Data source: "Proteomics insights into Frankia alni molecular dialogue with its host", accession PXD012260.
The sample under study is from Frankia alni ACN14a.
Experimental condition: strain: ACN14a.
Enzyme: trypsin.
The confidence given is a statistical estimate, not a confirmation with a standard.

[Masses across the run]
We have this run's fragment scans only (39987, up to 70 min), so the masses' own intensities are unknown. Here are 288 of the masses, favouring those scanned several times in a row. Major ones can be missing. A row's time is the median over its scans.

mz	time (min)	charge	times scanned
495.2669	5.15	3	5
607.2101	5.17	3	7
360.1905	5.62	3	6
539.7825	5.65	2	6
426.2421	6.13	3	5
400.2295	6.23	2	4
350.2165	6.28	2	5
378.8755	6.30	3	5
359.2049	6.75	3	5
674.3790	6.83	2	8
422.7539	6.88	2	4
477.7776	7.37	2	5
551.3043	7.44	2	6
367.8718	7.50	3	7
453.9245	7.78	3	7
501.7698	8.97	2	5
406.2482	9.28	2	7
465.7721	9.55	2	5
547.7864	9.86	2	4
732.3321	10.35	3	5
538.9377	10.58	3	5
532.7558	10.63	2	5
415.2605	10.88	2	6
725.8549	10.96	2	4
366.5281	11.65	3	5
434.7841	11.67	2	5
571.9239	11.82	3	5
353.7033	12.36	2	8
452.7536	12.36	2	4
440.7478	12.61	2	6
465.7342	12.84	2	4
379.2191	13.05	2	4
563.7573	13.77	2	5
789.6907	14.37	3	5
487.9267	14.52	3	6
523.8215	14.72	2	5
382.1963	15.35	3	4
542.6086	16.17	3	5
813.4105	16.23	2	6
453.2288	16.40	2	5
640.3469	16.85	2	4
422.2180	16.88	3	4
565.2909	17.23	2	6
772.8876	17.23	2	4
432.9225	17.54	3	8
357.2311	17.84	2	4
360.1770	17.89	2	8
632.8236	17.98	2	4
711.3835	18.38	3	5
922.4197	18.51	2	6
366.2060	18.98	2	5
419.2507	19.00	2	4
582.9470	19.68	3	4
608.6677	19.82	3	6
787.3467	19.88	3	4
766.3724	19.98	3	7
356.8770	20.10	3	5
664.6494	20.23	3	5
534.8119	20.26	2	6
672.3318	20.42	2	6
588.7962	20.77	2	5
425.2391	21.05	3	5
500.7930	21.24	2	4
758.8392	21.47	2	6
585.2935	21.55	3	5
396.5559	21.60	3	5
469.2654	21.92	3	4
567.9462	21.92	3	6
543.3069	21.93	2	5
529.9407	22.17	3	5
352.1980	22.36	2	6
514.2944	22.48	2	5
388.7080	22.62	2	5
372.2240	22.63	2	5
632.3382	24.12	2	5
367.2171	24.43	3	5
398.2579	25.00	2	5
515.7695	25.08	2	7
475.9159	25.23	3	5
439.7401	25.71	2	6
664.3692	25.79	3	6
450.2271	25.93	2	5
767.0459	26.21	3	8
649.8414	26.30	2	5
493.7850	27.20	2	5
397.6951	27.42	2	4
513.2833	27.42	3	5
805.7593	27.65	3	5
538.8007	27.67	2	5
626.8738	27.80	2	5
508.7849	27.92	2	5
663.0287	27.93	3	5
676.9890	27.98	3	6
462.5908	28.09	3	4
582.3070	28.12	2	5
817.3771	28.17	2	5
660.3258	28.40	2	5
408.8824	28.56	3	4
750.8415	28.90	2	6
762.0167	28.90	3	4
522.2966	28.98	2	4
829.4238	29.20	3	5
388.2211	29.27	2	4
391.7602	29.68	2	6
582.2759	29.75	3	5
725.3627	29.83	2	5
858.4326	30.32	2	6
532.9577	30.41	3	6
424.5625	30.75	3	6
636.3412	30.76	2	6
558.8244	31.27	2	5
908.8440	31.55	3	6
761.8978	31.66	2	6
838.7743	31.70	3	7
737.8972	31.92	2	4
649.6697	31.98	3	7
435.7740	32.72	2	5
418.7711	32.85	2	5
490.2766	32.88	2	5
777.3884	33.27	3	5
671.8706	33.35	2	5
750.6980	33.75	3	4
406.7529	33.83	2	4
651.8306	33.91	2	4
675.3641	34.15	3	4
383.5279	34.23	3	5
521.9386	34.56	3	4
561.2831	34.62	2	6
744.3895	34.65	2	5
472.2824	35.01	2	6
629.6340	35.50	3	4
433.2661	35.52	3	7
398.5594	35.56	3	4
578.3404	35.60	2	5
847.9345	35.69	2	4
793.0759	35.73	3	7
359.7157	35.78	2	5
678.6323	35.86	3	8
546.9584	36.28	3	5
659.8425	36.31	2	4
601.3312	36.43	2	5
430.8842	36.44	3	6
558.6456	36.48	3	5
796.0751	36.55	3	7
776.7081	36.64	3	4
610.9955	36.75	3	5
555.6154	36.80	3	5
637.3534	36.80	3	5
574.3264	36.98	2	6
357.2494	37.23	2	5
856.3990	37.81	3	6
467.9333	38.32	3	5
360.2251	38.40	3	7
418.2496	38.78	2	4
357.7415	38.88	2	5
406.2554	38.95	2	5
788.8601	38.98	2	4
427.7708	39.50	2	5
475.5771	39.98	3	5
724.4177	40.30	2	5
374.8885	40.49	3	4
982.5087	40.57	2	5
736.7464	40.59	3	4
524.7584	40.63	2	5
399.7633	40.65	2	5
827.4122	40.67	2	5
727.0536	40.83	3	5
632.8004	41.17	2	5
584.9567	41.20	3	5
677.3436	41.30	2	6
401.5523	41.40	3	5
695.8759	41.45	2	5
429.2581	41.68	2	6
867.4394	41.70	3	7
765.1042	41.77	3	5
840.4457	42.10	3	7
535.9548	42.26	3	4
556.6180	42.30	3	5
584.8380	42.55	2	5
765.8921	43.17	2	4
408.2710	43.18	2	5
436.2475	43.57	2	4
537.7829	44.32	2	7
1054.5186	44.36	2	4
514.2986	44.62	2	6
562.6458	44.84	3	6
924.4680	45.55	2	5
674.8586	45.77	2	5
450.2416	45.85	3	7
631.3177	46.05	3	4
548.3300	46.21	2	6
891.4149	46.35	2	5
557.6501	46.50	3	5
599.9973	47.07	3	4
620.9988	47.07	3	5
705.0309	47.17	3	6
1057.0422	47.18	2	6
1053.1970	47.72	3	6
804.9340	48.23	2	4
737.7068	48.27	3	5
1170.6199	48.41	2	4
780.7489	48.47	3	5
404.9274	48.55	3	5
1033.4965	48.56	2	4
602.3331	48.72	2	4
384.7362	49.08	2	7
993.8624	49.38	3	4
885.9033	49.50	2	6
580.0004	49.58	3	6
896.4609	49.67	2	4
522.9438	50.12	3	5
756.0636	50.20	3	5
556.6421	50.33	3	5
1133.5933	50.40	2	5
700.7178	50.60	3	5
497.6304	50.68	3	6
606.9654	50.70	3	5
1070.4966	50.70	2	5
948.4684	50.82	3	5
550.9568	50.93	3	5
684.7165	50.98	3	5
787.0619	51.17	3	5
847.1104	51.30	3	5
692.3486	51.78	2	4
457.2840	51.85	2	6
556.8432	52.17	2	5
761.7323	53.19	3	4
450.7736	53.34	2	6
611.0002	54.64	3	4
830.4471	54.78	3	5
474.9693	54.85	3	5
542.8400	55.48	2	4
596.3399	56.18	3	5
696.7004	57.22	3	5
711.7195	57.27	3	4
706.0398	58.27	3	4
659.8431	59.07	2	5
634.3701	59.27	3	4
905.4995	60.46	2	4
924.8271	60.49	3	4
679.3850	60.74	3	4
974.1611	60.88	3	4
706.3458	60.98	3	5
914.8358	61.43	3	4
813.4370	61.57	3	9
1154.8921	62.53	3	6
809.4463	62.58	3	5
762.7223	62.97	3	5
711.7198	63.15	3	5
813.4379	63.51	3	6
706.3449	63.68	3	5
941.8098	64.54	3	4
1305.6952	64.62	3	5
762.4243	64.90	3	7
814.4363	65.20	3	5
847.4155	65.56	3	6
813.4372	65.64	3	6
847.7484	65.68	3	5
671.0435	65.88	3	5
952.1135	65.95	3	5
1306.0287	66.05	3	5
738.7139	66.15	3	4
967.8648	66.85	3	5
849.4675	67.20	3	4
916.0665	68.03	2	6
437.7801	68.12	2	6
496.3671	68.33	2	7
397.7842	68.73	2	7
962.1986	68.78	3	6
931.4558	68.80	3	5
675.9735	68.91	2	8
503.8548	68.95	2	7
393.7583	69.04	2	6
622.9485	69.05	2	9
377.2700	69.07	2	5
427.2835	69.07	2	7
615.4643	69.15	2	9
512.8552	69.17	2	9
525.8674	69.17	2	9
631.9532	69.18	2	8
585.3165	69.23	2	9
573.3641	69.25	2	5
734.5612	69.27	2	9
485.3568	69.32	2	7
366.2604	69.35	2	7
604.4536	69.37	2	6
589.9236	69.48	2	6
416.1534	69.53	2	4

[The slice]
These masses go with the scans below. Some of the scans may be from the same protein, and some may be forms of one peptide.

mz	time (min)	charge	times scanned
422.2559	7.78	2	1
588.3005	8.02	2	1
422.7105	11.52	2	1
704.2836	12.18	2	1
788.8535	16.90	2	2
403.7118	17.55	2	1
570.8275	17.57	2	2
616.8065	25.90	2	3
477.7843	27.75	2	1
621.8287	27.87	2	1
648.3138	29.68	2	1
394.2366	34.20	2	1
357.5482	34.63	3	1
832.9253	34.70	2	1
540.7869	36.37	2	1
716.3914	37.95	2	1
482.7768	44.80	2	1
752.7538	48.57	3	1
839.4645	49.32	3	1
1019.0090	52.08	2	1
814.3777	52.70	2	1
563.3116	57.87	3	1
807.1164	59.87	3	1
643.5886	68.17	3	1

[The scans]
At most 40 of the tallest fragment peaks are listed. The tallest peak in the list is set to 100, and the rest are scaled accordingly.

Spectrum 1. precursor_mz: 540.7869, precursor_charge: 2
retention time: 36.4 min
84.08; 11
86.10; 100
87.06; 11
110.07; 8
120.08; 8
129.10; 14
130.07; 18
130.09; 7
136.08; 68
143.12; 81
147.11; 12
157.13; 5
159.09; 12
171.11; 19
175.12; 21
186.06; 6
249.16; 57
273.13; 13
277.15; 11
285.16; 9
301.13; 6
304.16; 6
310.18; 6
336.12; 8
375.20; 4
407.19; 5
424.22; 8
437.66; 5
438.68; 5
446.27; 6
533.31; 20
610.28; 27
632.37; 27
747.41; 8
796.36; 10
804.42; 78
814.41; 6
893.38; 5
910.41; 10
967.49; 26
Fragment ions: 175.12 y1 | 446.27 y4 | 533.31 y5 | 632.37 y6 | 747.41 y7 | 804.42 y8 | 967.49 y9 | 277.15 b2 | 249.16 a2 | 336.12 internal YGD | 86.10 imm(L/I) | 136.08 imm(Y)
Best candidate: IYGDVSGLTR
Chance of being right: 99%
Protein: Acetoacetate decarboxylase (FRAAL3130, Q0RL31)
Likely also present: GINWADNYK (2+, m/z 540.76): 147.11 y1 | 171.11 b2 | 285.16 b3 | 310.18 y2 | 424.22 y3 | 610.28 y5 | 796.36 y6 | 910.41 y7

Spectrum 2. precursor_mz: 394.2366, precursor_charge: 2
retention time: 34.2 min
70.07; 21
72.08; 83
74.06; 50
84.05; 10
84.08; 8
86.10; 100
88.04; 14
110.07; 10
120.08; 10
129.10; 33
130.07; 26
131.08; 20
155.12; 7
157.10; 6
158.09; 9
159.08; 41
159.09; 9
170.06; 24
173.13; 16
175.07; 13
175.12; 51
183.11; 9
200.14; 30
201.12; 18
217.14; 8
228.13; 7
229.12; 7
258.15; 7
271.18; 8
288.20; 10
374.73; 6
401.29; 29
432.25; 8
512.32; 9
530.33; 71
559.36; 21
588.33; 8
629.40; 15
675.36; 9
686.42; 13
Fragment ions: 175.12 y1 | 288.20 y2 | 401.29 y3 | 530.33 y4 | 629.40 y5 | 686.42 y6 | 159.08 b2 | 258.15 b3 | 158.09 y1-NH3 | 271.18 y2-NH3 | 512.32 y4-H2O | 74.06 a1 | 131.08 a2 | 129.10 internal GV-CO | 157.10 internal GV | 201.12 internal VE-CO | 229.12 internal VE | 72.08 imm(V) | 84.05 imm(E-H2O) | 86.10 imm(L/I)
Best candidate: TGVELLR
Chance of being right: 99%
Protein: Transcriptional regulator (FRAAL2813, Q0RLZ6)

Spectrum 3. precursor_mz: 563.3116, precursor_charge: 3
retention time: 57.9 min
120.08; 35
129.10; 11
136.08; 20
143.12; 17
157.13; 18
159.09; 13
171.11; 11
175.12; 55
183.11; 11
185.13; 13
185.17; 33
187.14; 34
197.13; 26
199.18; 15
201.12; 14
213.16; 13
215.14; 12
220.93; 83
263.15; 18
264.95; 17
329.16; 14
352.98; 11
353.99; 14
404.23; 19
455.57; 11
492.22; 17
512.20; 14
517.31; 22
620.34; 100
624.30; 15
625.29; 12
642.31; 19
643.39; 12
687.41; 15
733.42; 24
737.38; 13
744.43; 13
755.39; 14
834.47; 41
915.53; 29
Fragment ions: 175.12 y1 | 620.34 y6 | 733.42 y7 | 834.47 y8 | 642.31 b6 | 755.39 b7 | 915.53 y9-H2O | 512.20 b5-NH3 | 624.30 b6-H2O | 625.29 b6-NH3 | 737.38 b7-H2O
Best candidate: QIGDDLLVTIGSVTTR
Chance of being right: 90%
Protein: Biotin-dependent 3-methylcrotonyl-coenzyme A carboxylase alpha1 subunit (accC, Q0RN96)

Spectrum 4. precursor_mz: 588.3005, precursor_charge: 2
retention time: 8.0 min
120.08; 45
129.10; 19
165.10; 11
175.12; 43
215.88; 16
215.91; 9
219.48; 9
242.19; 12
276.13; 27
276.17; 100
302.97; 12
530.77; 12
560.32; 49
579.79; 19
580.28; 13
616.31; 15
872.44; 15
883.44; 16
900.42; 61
Fragment ions: 175.12 y1 | 276.17 y2 | 616.31 y5 | 276.13 b2 | 900.42 b7 | 883.44 y7-NH3 | 872.44 a7 | 579.79 precursor-NH3(2+) | 120.08 imm(F)
Best candidate: FQQRPNETR
Chance of being right: 80%
Runners-up: none of these [20%]
Protein: Magnesium (Mg2+) transporter (FRAAL6070, Q0RCY0), if the peptide is right

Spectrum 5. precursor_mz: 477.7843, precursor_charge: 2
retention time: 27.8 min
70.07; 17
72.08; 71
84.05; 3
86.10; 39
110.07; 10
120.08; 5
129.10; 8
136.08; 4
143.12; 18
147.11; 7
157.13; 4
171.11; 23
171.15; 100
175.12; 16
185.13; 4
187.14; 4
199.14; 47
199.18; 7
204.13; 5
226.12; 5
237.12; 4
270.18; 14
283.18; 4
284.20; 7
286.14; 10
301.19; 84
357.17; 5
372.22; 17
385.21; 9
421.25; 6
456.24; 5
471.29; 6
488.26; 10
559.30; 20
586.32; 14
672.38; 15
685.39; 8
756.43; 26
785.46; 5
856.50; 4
Fragment ions: 147.11 y1 | 204.13 y2 | 301.19 y3 | 372.22 y4 | 471.29 y5 | 586.32 y6 | 685.39 y7 | 756.43 y8 | 199.14 b2 | 270.18 b3 | 129.10 y1-H2O | 283.18 y3-H2O | 171.15 a2 | 226.12 internal APG | 286.14 internal AVD | 385.21 internal VAVD | 70.07 imm(P) | 72.08 imm(V)
Best candidate: VVAVDVAPGK
Chance of being right: 99%
Protein: alcohol dehydrogenase (FRAAL1637, Q0RQ84)
Likely also present: VAILAGQGAR (2+, m/z 478.29): 171.11 b2 | 175.12 y1 | 284.20 b3 | 488.26 y5 | 559.30 y6 | 672.38 y7 | 785.46 y8 | 856.50 y9

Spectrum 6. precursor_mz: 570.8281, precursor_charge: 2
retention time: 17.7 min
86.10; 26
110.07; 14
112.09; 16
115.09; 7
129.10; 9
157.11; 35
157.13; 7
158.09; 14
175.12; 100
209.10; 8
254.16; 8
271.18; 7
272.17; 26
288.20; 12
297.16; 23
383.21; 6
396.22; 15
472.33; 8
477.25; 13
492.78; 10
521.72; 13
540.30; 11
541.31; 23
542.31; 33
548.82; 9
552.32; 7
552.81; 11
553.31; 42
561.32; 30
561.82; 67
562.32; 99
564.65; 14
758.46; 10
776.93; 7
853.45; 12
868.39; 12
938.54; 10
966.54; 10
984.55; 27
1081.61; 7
Fragment ions: 175.12 y1 | 288.20 y2 | 758.46 y7 | 984.55 y9 | 492.78 y9(2+) | 254.16 b2 | 383.21 b3 | 853.45 b8 | 966.54 b9 | 157.11 y1-H2O | 158.09 y1-NH3 | 271.18 y2-NH3 | 938.54 a9 | 561.82 precursor-H2O(2+) | 562.32 precursor-NH3(2+) | 86.10 imm(L/I) | 112.09 imm(R-NH3)
Best candidate: RPEAIQGTIR
Chance of being right: 99%
Protein: Enoyl-CoA hydratase/isomerase (FRAAL3397, Q0RKB7)

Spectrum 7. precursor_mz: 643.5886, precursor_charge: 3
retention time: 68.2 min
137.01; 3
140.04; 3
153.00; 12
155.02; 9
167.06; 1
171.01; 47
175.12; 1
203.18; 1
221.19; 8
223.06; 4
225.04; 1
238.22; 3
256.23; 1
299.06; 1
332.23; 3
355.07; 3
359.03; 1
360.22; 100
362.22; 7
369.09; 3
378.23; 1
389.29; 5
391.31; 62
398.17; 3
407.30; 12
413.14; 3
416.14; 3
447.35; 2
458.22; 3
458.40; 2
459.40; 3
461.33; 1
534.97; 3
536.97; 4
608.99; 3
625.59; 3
Fragment ions: no ion series assigned
Best candidate: unassigned

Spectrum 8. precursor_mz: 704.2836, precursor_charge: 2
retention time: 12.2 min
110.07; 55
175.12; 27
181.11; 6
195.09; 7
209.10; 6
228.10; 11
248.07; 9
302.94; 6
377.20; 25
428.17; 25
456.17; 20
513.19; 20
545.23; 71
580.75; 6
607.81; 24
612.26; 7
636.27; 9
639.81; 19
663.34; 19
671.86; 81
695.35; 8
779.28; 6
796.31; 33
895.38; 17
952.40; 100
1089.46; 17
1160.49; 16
Fragment ions: 175.12 y1 | 377.20 y3 | 636.27 y6 | 796.31 y7 | 895.38 y8 | 952.40 y9 | 1089.46 y10 | 545.23 y10(2+) | 1160.49 y11 | 580.75 y11(2+) | 248.07 b2 | 456.17 b4 | 513.19 b5 | 612.26 b6 | 779.28 y7-NH3 | 428.17 a4 | 181.11 internal AH-CO | 195.09 internal HG | 209.10 internal AH | 110.07 imm(H)
Best candidate: SC[Carbamidomethyl]AHGVC[Carbamidomethyl]GSDAMR
Chance of being right: 99%
Protein: Succinate dehydrogenase iron-sulfur subunit (sdhB, Q0RRH0)

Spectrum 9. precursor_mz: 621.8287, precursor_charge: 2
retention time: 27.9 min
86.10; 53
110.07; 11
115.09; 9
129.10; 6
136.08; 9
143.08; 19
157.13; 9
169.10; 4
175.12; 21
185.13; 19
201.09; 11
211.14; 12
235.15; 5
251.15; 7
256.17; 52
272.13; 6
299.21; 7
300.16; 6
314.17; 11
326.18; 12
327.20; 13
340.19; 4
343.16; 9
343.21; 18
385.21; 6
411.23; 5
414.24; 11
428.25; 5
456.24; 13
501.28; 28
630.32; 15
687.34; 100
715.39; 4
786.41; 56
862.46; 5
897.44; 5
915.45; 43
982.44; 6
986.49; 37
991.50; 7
Fragment ions: 175.12 y1 | 343.21 y3 | 414.24 y4 | 501.28 y5 | 630.32 y6 | 687.34 y7 | 786.41 y8 | 915.45 y9 | 986.49 y10 | 143.08 b2 | 256.17 b3 | 327.20 b4 | 456.24 b5 | 326.18 y3-NH3 | 897.44 y9-H2O | 115.09 a2 | 299.21 a4 | 157.13 internal AL-CO | 169.10 internal AP | 185.13 internal AL | 201.09 internal AE | 300.16 internal AEV | 314.17 internal LAE | 385.21 internal ALAE | 86.10 imm(L/I)
Best candidate: AALAEVGESAPAR selected as M+1
Chance of being right: 90%
Protein: TetR-family transcriptional regulator (FRAAL4935, Q0RG13)

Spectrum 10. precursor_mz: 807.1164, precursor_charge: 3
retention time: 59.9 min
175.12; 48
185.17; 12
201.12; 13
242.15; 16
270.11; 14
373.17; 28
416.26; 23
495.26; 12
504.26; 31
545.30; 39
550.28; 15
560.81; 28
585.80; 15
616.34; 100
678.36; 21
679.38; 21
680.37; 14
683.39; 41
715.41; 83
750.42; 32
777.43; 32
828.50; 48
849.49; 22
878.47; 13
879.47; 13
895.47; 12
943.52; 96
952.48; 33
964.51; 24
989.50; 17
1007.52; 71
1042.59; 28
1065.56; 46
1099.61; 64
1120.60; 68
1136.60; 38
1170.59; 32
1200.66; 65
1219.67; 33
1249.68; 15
Fragment ions: 175.12 y1 | 416.26 y3 | 545.30 y4 | 616.34 y5 | 715.41 y6 | 828.50 y7 | 943.52 y8 | 1042.59 y9 | 1099.61 y10 | 1200.66 y11 | 242.15 b2 | 678.36 b6 | 777.43 b7 | 878.47 b8 | 1007.52 b9 | 504.26 b9(2+) | 1120.60 b10 | 560.81 b10(2+) | 1219.67 b11 | 989.50 b9-H2O | 495.26 b9-H2O(2+) | 680.37 b13-H2O(2+) | 201.12 internal VT | 373.17 internal TGVD | 879.47 b8 isotope
Best candidate: LQVEHAVTELVTGVDLVAEQIR
Chance of being right: 90%
Protein: Biotin-dependent 3-methylcrotonyl-coenzyme A carboxylase alpha1 subunit (accC, Q0RN96)

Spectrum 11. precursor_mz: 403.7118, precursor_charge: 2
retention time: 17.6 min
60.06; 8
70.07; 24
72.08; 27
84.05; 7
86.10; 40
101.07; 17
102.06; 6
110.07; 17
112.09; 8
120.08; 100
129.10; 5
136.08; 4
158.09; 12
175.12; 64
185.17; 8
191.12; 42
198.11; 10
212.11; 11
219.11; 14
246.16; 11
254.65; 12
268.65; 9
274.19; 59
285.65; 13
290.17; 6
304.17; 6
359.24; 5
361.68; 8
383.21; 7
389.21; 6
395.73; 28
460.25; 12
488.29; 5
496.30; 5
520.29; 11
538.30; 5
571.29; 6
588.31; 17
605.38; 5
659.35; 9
Fragment ions: 175.12 y1 | 274.19 y2 | 389.21 y3 | 460.25 y4 | 588.31 y5 | 659.35 y6 | 219.11 b2 | 158.09 y1-NH3 | 571.29 y5-NH3 | 285.65 y5-H2O(2+) | 191.12 a2 | 72.08 imm(V) | 84.05 imm(Q-NH3) | 101.07 imm(Q) | 112.09 imm(R-NH3) | 120.08 imm(F)
Best candidate: FAQADVR
Chance of being right: 99%
Protein: Biotin-dependent 3-methylcrotonyl-coenzyme A carboxylase alpha1 subunit (accC, Q0RN96)

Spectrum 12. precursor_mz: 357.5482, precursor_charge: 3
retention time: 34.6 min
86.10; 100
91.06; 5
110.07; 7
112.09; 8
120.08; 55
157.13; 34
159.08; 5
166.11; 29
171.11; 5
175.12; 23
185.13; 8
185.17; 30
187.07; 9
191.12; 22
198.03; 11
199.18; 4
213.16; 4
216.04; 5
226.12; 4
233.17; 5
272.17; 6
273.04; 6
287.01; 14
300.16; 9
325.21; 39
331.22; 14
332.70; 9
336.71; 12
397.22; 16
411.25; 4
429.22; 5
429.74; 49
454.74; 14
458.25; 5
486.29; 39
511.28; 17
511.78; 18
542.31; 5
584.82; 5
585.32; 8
Fragment ions: 175.12 y1 | 331.22 y2 | 166.11 y2(2+) | 336.71 y5(2+) | 429.74 y7(2+) | 486.29 y8(2+) | 213.16 b2 | 429.22 y3-NH3 | 542.31 y4-NH3 | 185.17 a2 | 159.08 internal GE-CO | 171.11 internal LG | 187.07 internal GE | 300.16 internal LGE | 86.10 imm(L/I) | 112.09 imm(R-NH3)
Best candidate: VLGELLDRR
Chance of being right: 99%
Protein: Magnesium (Mg2+) transporter (FRAAL6070, Q0RCY0)

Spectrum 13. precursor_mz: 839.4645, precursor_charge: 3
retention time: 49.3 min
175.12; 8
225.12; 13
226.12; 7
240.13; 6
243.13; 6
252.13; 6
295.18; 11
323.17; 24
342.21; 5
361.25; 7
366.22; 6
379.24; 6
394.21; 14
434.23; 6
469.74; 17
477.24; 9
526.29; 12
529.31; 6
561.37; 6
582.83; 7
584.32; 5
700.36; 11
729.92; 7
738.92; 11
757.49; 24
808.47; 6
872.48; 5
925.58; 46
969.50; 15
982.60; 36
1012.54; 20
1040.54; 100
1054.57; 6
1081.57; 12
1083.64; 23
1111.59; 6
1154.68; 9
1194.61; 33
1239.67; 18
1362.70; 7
Fragment ions: 361.25 y3 | 561.37 y5 | 757.49 y7 | 379.24 y7(2+) | 925.58 y9 | 982.60 y10 | 1083.64 y11 | 1154.68 y12 | 738.92 y16(2+) | 243.13 b2 | 342.21 b3 | 700.36 b6 | 969.50 b9 | 1040.54 b10 | 1194.61 b12 | 1362.70 b14 | 729.92 y16-H2O(2+) | 225.12 b2-H2O | 1012.54 a10 | 226.12 internal APG | 240.13 internal AAP | 252.13 internal PGP | 323.17 internal APGP | 394.21 internal PGPAA
Best candidate: [Acetyl]-TVVDSRPTAAPGPAATGPAPVTVTLK
Chance of being right: 99%
Protein: Succinate dehydrogenase iron-sulfur subunit (sdhB, Q0RRH0)

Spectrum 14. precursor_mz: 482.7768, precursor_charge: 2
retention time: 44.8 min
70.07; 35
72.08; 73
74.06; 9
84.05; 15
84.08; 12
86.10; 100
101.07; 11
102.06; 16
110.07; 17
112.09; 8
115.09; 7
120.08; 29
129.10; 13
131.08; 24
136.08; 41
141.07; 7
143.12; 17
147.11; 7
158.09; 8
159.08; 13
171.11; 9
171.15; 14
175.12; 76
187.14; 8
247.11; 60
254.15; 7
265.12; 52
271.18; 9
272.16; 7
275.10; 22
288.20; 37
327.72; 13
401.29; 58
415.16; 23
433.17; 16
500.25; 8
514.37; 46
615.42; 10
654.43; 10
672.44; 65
Fragment ions: 175.12 y1 | 288.20 y2 | 401.29 y3 | 514.37 y4 | 615.42 y5 | 672.44 y6 | 158.09 y1-NH3 | 271.18 y2-NH3 | 654.43 y6-H2O | 327.72 y6-H2O(2+) | 275.10 b2-H2O | 433.17 b4-H2O | 102.06 a1 | 265.12 a2 | 131.08 internal GT-CO | 141.07 internal GT-H2O | 159.08 internal GT | 74.06 imm(T) | 84.05 imm(E-H2O) | 86.10 imm(L/I) | 112.09 imm(R-NH3) | 136.08 imm(Y)
Best candidate: EYGTLLLR
Chance of being right: 99%
Protein: Acetoacetate decarboxylase (FRAAL3130, Q0RL31)

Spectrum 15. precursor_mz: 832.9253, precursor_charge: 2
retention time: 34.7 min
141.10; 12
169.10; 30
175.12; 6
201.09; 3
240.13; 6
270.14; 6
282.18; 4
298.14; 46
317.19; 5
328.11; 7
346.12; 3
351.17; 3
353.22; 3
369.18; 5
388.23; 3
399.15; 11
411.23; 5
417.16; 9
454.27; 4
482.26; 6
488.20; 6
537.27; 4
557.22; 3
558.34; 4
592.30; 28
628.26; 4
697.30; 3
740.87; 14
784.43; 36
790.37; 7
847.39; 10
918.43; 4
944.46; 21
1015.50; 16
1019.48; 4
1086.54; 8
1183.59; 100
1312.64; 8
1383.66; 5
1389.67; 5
Fragment ions: 175.12 y1 | 317.19 y3 | 388.23 y4 | 558.34 y6 | 784.43 y8 | 944.46 y9 | 1015.50 y10 | 1086.54 y11 | 1183.59 y12 | 592.30 y12(2+) | 1312.64 y13 | 1383.66 y14 | 740.87 y15(2+) | 282.18 b3 | 353.22 b4 | 482.26 b5 | 141.10 internal AP-CO | 169.10 internal AP | 201.09 internal AE | 240.13 internal APA | 298.14 internal PAE | 369.18 internal APAE | 537.27 internal PAEPAA
Best candidate: LAPAEPAAC[Carbamidomethyl]PEAVAAAR
Chance of being right: 99%
Protein: Putative gluconeogenesis factor (FRAAL4591, Q0RH02)

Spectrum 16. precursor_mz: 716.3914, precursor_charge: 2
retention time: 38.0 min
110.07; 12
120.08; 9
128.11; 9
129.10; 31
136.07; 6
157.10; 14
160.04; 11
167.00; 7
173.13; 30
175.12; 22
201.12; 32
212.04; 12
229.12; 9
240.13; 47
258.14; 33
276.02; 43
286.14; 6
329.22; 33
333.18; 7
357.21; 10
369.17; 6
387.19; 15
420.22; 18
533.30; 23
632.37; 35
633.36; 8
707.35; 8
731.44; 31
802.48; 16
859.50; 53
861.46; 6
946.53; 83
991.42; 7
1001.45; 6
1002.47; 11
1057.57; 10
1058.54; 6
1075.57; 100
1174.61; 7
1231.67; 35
Fragment ions: 175.12 y1 | 333.18 y3 | 420.22 y4 | 533.30 y5 | 632.37 y6 | 731.44 y7 | 802.48 y8 | 859.50 y9 | 946.53 y10 | 1075.57 y11 | 1231.67 y13 | 201.12 b2 | 258.14 b3 | 357.21 b4 | 1057.57 y11-H2O | 1058.54 y11-NH3 | 240.13 b3-H2O | 173.13 a2 | 329.22 a4 | 129.10 internal GV-CO | 157.10 internal GV | 229.12 internal VE | 387.19 internal TGVE
Best candidate: VTGVESGAVVLSSAR
Chance of being right: 99%
Protein: Magnesium (Mg2+) transporter (FRAAL6070, Q0RCY0)

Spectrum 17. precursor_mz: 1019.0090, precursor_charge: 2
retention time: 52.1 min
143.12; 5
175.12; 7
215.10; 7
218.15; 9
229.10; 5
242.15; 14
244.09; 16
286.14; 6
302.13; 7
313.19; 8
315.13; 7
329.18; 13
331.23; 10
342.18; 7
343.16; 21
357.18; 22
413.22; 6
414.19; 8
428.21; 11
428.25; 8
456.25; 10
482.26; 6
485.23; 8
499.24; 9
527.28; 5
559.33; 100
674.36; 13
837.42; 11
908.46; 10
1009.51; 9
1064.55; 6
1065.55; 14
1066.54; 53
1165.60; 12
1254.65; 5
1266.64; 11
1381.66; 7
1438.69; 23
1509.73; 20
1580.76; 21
Fragment ions: 218.15 y2 | 331.23 y3 | 559.33 y5 | 674.36 y6 | 837.42 y7 | 908.46 y8 | 1009.51 y9 | 1066.54 y10 | 1165.60 y11 | 1266.64 y12 | 1381.66 y13 | 1438.69 y14 | 1509.73 y15 | 1580.76 y16 | 215.10 b2 | 286.14 b3 | 343.16 b4 | 456.25 b5 | 527.28 b6 | 229.10 internal PM | 242.15 internal AGI | 244.09 internal DAG | 313.19 internal AGIA | 315.13 internal AAGD | 329.18 internal VGTA | 357.18 internal DAGI | 413.22 internal PMLA
Best candidate: VDAGIAAGDTVGTAYDPMLAK selected as M+1
Chance of being right: 99%
Protein: Biotin-dependent 3-methylcrotonyl-coenzyme A carboxylase alpha1 subunit (accC, Q0RN96)

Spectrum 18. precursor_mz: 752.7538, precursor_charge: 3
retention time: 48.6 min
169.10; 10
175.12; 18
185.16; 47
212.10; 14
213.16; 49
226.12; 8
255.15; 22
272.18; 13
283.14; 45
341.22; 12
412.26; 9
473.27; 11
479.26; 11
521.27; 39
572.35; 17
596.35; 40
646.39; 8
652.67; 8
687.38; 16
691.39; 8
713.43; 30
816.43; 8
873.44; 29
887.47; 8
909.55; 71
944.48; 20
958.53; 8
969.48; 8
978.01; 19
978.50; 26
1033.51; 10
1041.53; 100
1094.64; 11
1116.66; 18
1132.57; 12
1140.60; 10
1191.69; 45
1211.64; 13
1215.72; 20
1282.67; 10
Fragment ions: 175.12 y1 | 572.35 y6 | 687.38 y7 | 816.43 y8 | 873.44 y9 | 944.48 y10 | 1041.53 y11 | 521.27 y11(2+) | 1140.60 y12 | 1211.64 y13 | 1282.67 y14 | 958.53 y21(2+) | 213.16 b2 | 341.22 b3 | 412.26 b4 | 1116.66 b12 | 1215.72 b13 | 185.16 a2 | 169.10 internal PA | 226.12 internal PAG
Best candidate: LVQALALGAHAAVPAGEDAAAAIR
Chance of being right: 99%
Protein: alcohol dehydrogenase (FRAAL1637, Q0RQ84)

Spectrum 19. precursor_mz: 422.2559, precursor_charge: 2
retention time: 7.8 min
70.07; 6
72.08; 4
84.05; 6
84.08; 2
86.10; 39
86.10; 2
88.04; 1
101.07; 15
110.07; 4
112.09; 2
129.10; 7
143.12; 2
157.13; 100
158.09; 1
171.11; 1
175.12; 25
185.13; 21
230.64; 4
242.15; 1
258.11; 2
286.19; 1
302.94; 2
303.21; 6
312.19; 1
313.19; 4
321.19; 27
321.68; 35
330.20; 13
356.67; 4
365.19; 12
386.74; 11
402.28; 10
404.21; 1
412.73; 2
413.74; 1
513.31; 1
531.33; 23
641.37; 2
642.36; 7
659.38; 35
Fragment ions: 175.12 y1 | 303.21 y2 | 402.28 y3 | 531.33 y4 | 659.38 y5 | 330.20 y5(2+) | 386.74 y6(2+) | 185.13 b2 | 313.19 b3 | 158.09 y1-NH3 | 286.19 y2-NH3 | 641.37 y5-H2O | 642.36 y5-NH3 | 321.19 y5-H2O(2+) | 321.68 y5-NH3(2+) | 157.13 a2 | 413.74 precursor-NH3(2+) | 242.15 internal IQ | 258.11 internal QE | 72.08 imm(V) | 84.05 imm(E-H2O) | 84.08 imm(K-NH3) | 86.10 imm(L/I) | 101.07 imm(Q) | 112.09 imm(R-NH3)
Best candidate: AIQEVKR
Chance of being right: 99%
Protein: Succinate dehydrogenase iron-sulfur subunit (sdhB, Q0RRH0)

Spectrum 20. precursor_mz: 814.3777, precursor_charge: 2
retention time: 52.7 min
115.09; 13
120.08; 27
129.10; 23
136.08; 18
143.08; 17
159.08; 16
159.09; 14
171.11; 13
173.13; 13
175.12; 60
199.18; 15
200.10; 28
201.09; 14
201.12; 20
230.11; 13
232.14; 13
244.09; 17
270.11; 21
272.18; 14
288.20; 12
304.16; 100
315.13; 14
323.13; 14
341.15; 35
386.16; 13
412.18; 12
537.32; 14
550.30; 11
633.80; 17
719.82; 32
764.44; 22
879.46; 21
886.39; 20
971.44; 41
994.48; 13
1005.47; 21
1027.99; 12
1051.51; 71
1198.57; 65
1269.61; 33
Fragment ions: 175.12 y1 | 304.16 y2 | 550.30 y4 | 764.44 y6 | 879.46 y7 | 994.48 y8 | 1051.51 y9 | 1198.57 y10 | 1269.61 y11 | 201.09 b2 | 270.11 b3-H2O | 341.15 b4-H2O | 412.18 b5-H2O | 115.09 internal AA-CO | 143.08 internal AA | 159.08 internal AS | 230.11 internal ASA | 120.08 imm(F)
Best candidate: EASAAFGDDTLFVER
Chance of being right: 90%
Protein: Biotin-dependent 3-methylcrotonyl-coenzyme A carboxylase alpha1 subunit (accC, Q0RN96)

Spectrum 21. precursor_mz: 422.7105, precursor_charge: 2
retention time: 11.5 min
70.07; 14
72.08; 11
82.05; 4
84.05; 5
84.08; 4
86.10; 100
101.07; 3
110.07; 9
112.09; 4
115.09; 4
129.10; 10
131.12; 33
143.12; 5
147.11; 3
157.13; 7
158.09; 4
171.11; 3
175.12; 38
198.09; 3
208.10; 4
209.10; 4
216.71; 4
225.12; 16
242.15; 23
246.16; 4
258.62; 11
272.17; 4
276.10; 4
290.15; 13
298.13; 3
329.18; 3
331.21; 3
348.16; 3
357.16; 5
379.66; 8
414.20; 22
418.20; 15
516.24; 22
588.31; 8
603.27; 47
Fragment ions: 175.12 y1 | 290.15 y2 | 516.24 y4 | 258.62 y4(2+) | 603.27 y5 | 242.15 b2 | 329.18 b3 | 158.09 y1-NH3 | 357.16 y6-H2O(2+) | 225.12 b2-NH3 | 414.20 precursor-NH3(2+) | 70.07 imm(P) | 84.05 imm(E-H2O) | 86.10 imm(L/I) | 101.07 imm(Q) | 112.09 imm(R-NH3)
Best candidate: LQSPEDR
Chance of being right: 95%
Protein: Succinate dehydrogenase iron-sulfur subunit (sdhB, Q0RRH0)

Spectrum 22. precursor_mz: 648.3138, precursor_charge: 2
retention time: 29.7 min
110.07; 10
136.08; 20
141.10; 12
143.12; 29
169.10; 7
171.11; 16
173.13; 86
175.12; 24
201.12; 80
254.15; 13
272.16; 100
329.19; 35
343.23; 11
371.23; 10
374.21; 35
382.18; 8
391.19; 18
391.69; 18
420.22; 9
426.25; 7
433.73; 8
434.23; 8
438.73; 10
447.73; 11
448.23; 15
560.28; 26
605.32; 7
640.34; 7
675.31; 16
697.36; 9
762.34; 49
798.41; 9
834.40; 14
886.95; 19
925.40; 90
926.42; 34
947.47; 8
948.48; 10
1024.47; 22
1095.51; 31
Fragment ions: 175.12 y1 | 374.21 y4 | 560.28 y6 | 675.31 y7 | 762.34 y8 | 925.40 y9 | 1024.47 y10 | 1095.51 y11 | 201.12 b2 | 272.16 b3 | 371.23 b4 | 254.15 b3-H2O | 173.13 a2 | 343.23 a4 | 143.12 internal AV-CO | 171.11 internal AV | 136.08 imm(Y)
Best candidate: SIAVYSDADAGAR
Chance of being right: 99%
Protein: Biotin-dependent 3-methylcrotonyl-coenzyme A carboxylase alpha1 subunit (accC, Q0RN96)

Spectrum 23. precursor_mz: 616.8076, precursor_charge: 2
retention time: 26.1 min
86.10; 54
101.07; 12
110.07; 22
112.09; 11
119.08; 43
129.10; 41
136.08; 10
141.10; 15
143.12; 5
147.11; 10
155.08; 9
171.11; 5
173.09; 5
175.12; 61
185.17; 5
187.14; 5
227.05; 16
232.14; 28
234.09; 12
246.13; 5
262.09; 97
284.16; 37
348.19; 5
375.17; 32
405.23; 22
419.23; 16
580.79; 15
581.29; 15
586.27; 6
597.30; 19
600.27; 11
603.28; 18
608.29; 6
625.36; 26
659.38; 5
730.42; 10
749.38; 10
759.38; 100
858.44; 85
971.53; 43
Fragment ions: 175.12 y1 | 659.38 y7 | 730.42 y8 | 580.79 y12(2+) | 141.10 a2 | 86.10 imm(L/I) | 112.09 imm(R-NH3) | 581.29 y12(2+) isotope
Best candidate: APGEM[Oxidation]AAALASAR selected as M+1
Chance of being right: 40%
Runners-up: TTGC[Carbamidomethyl]GPSRALGR [5%]; none of these [55%]
More than one sequence is compatible with the scan.
Protein: Biotin-dependent 3-methylcrotonyl-coenzyme A carboxylase alpha1 subunit (accC, Q0RN96), if the peptide is right

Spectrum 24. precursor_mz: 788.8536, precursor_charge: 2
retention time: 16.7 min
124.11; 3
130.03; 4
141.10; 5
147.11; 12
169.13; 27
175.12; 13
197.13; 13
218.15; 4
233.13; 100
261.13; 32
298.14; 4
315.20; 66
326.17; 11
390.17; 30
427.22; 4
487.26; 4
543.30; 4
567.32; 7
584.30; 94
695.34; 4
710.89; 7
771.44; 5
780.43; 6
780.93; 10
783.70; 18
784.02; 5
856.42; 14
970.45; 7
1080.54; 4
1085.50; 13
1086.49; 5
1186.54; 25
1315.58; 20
Fragment ions: no ion series assigned
Best candidate: no reliable match
Seems to contain ions of: M[Oxidation]IETDNGSQPGDPAK (2+, m/z 788.35): 147.11 y1 | 218.15 y2 | 261.13 b2 | 315.20 y3 | 390.17 b3 | 584.30 y6 | 856.42 y9 | 970.45 y10 | 1315.58 y13

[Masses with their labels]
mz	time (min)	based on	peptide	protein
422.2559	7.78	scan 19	AIQEVKR	sdhB
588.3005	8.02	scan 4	FQQRPNETR (uncertain)	Magnesium (Mg2+) transporter (Q0RCY0), if the peptide is right
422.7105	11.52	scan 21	LQSPEDR	sdhB
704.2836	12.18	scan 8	SC[Carbamidomethyl]AHGVC[Carbamidomethyl]GSDAMR	sdhB
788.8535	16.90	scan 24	unlabelled	-
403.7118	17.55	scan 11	FAQADVR	accC
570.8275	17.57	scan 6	RPEAIQGTIR	Enoyl-CoA hydratase/isomerase (Q0RKB7)
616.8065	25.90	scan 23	APGEM[Oxidation]AAALASAR selected as M+1 (only a guess)	accC, if the peptide is right
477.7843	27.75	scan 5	VVAVDVAPGK	alcohol dehydrogenase (Q0RQ84)
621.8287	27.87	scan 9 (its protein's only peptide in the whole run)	AALAEVGESAPAR selected as M+1	TetR-family transcriptional regulator (Q0RG13) (rests on one peptide)
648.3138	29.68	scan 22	SIAVYSDADAGAR	accC
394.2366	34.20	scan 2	TGVELLR	Transcriptional regulator (Q0RLZ6)
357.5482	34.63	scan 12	VLGELLDRR	Magnesium (Mg2+) transporter (Q0RCY0)
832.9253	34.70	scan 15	LAPAEPAAC[Carbamidomethyl]PEAVAAAR	Putative gluconeogenesis factor (Q0RH02)
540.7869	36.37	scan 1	IYGDVSGLTR	Acetoacetate decarboxylase (Q0RL31)
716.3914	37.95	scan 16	VTGVESGAVVLSSAR	Magnesium (Mg2+) transporter (Q0RCY0)
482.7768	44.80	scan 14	EYGTLLLR	Acetoacetate decarboxylase (Q0RL31)
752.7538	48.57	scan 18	LVQALALGAHAAVPAGEDAAAAIR	alcohol dehydrogenase (Q0RQ84)
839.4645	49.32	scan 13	[Acetyl]-TVVDSRPTAAPGPAATGPAPVTVTLK	sdhB
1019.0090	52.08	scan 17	VDAGIAAGDTVGTAYDPMLAK selected as M+1	accC
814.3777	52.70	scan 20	EASAAFGDDTLFVER	accC
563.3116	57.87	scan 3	QIGDDLLVTIGSVTTR	accC
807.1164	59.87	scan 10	LQVEHAVTELVTGVDLVAEQIR	accC
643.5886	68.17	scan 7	unlabelled	-

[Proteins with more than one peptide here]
- Scans 1 and 14: 2 peptides of Acetoacetate decarboxylase (FRAAL3130, Q0RL31). These scans cover residues 119-128 and 139-146 of its 257 residues.
- Scans 3, 10, 11, 17, 20 and 22: 6 peptides of Biotin-dependent 3-methylcrotonyl-coenzyme A carboxylase alpha1 subunit (accC, Q0RN96). These scans cover residues 68-80, 227-241, 335-356, 365-371, 410-430 and 744-759 of its 912 residues. Scan 23 may belong here too.
- Scans 5 and 18: 2 peptides of alcohol dehydrogenase (FRAAL1637, Q0RQ84). These scans cover residues 195-228 of its 343 residues.
- Scans 8, 13, 19 and 21: 4 peptides of Succinate dehydrogenase iron-sulfur subunit (sdhB, Q0RRH0). These scans cover residues 2-27, 74-86, 150-156 and 240-246 of its 253 residues.
- Scans 12 and 16: 2 peptides of Magnesium (Mg2+) transporter (FRAAL6070, Q0RCY0). These scans cover residues 57-71 and 86-94 of its 438 residues. Scan 4 may belong here too.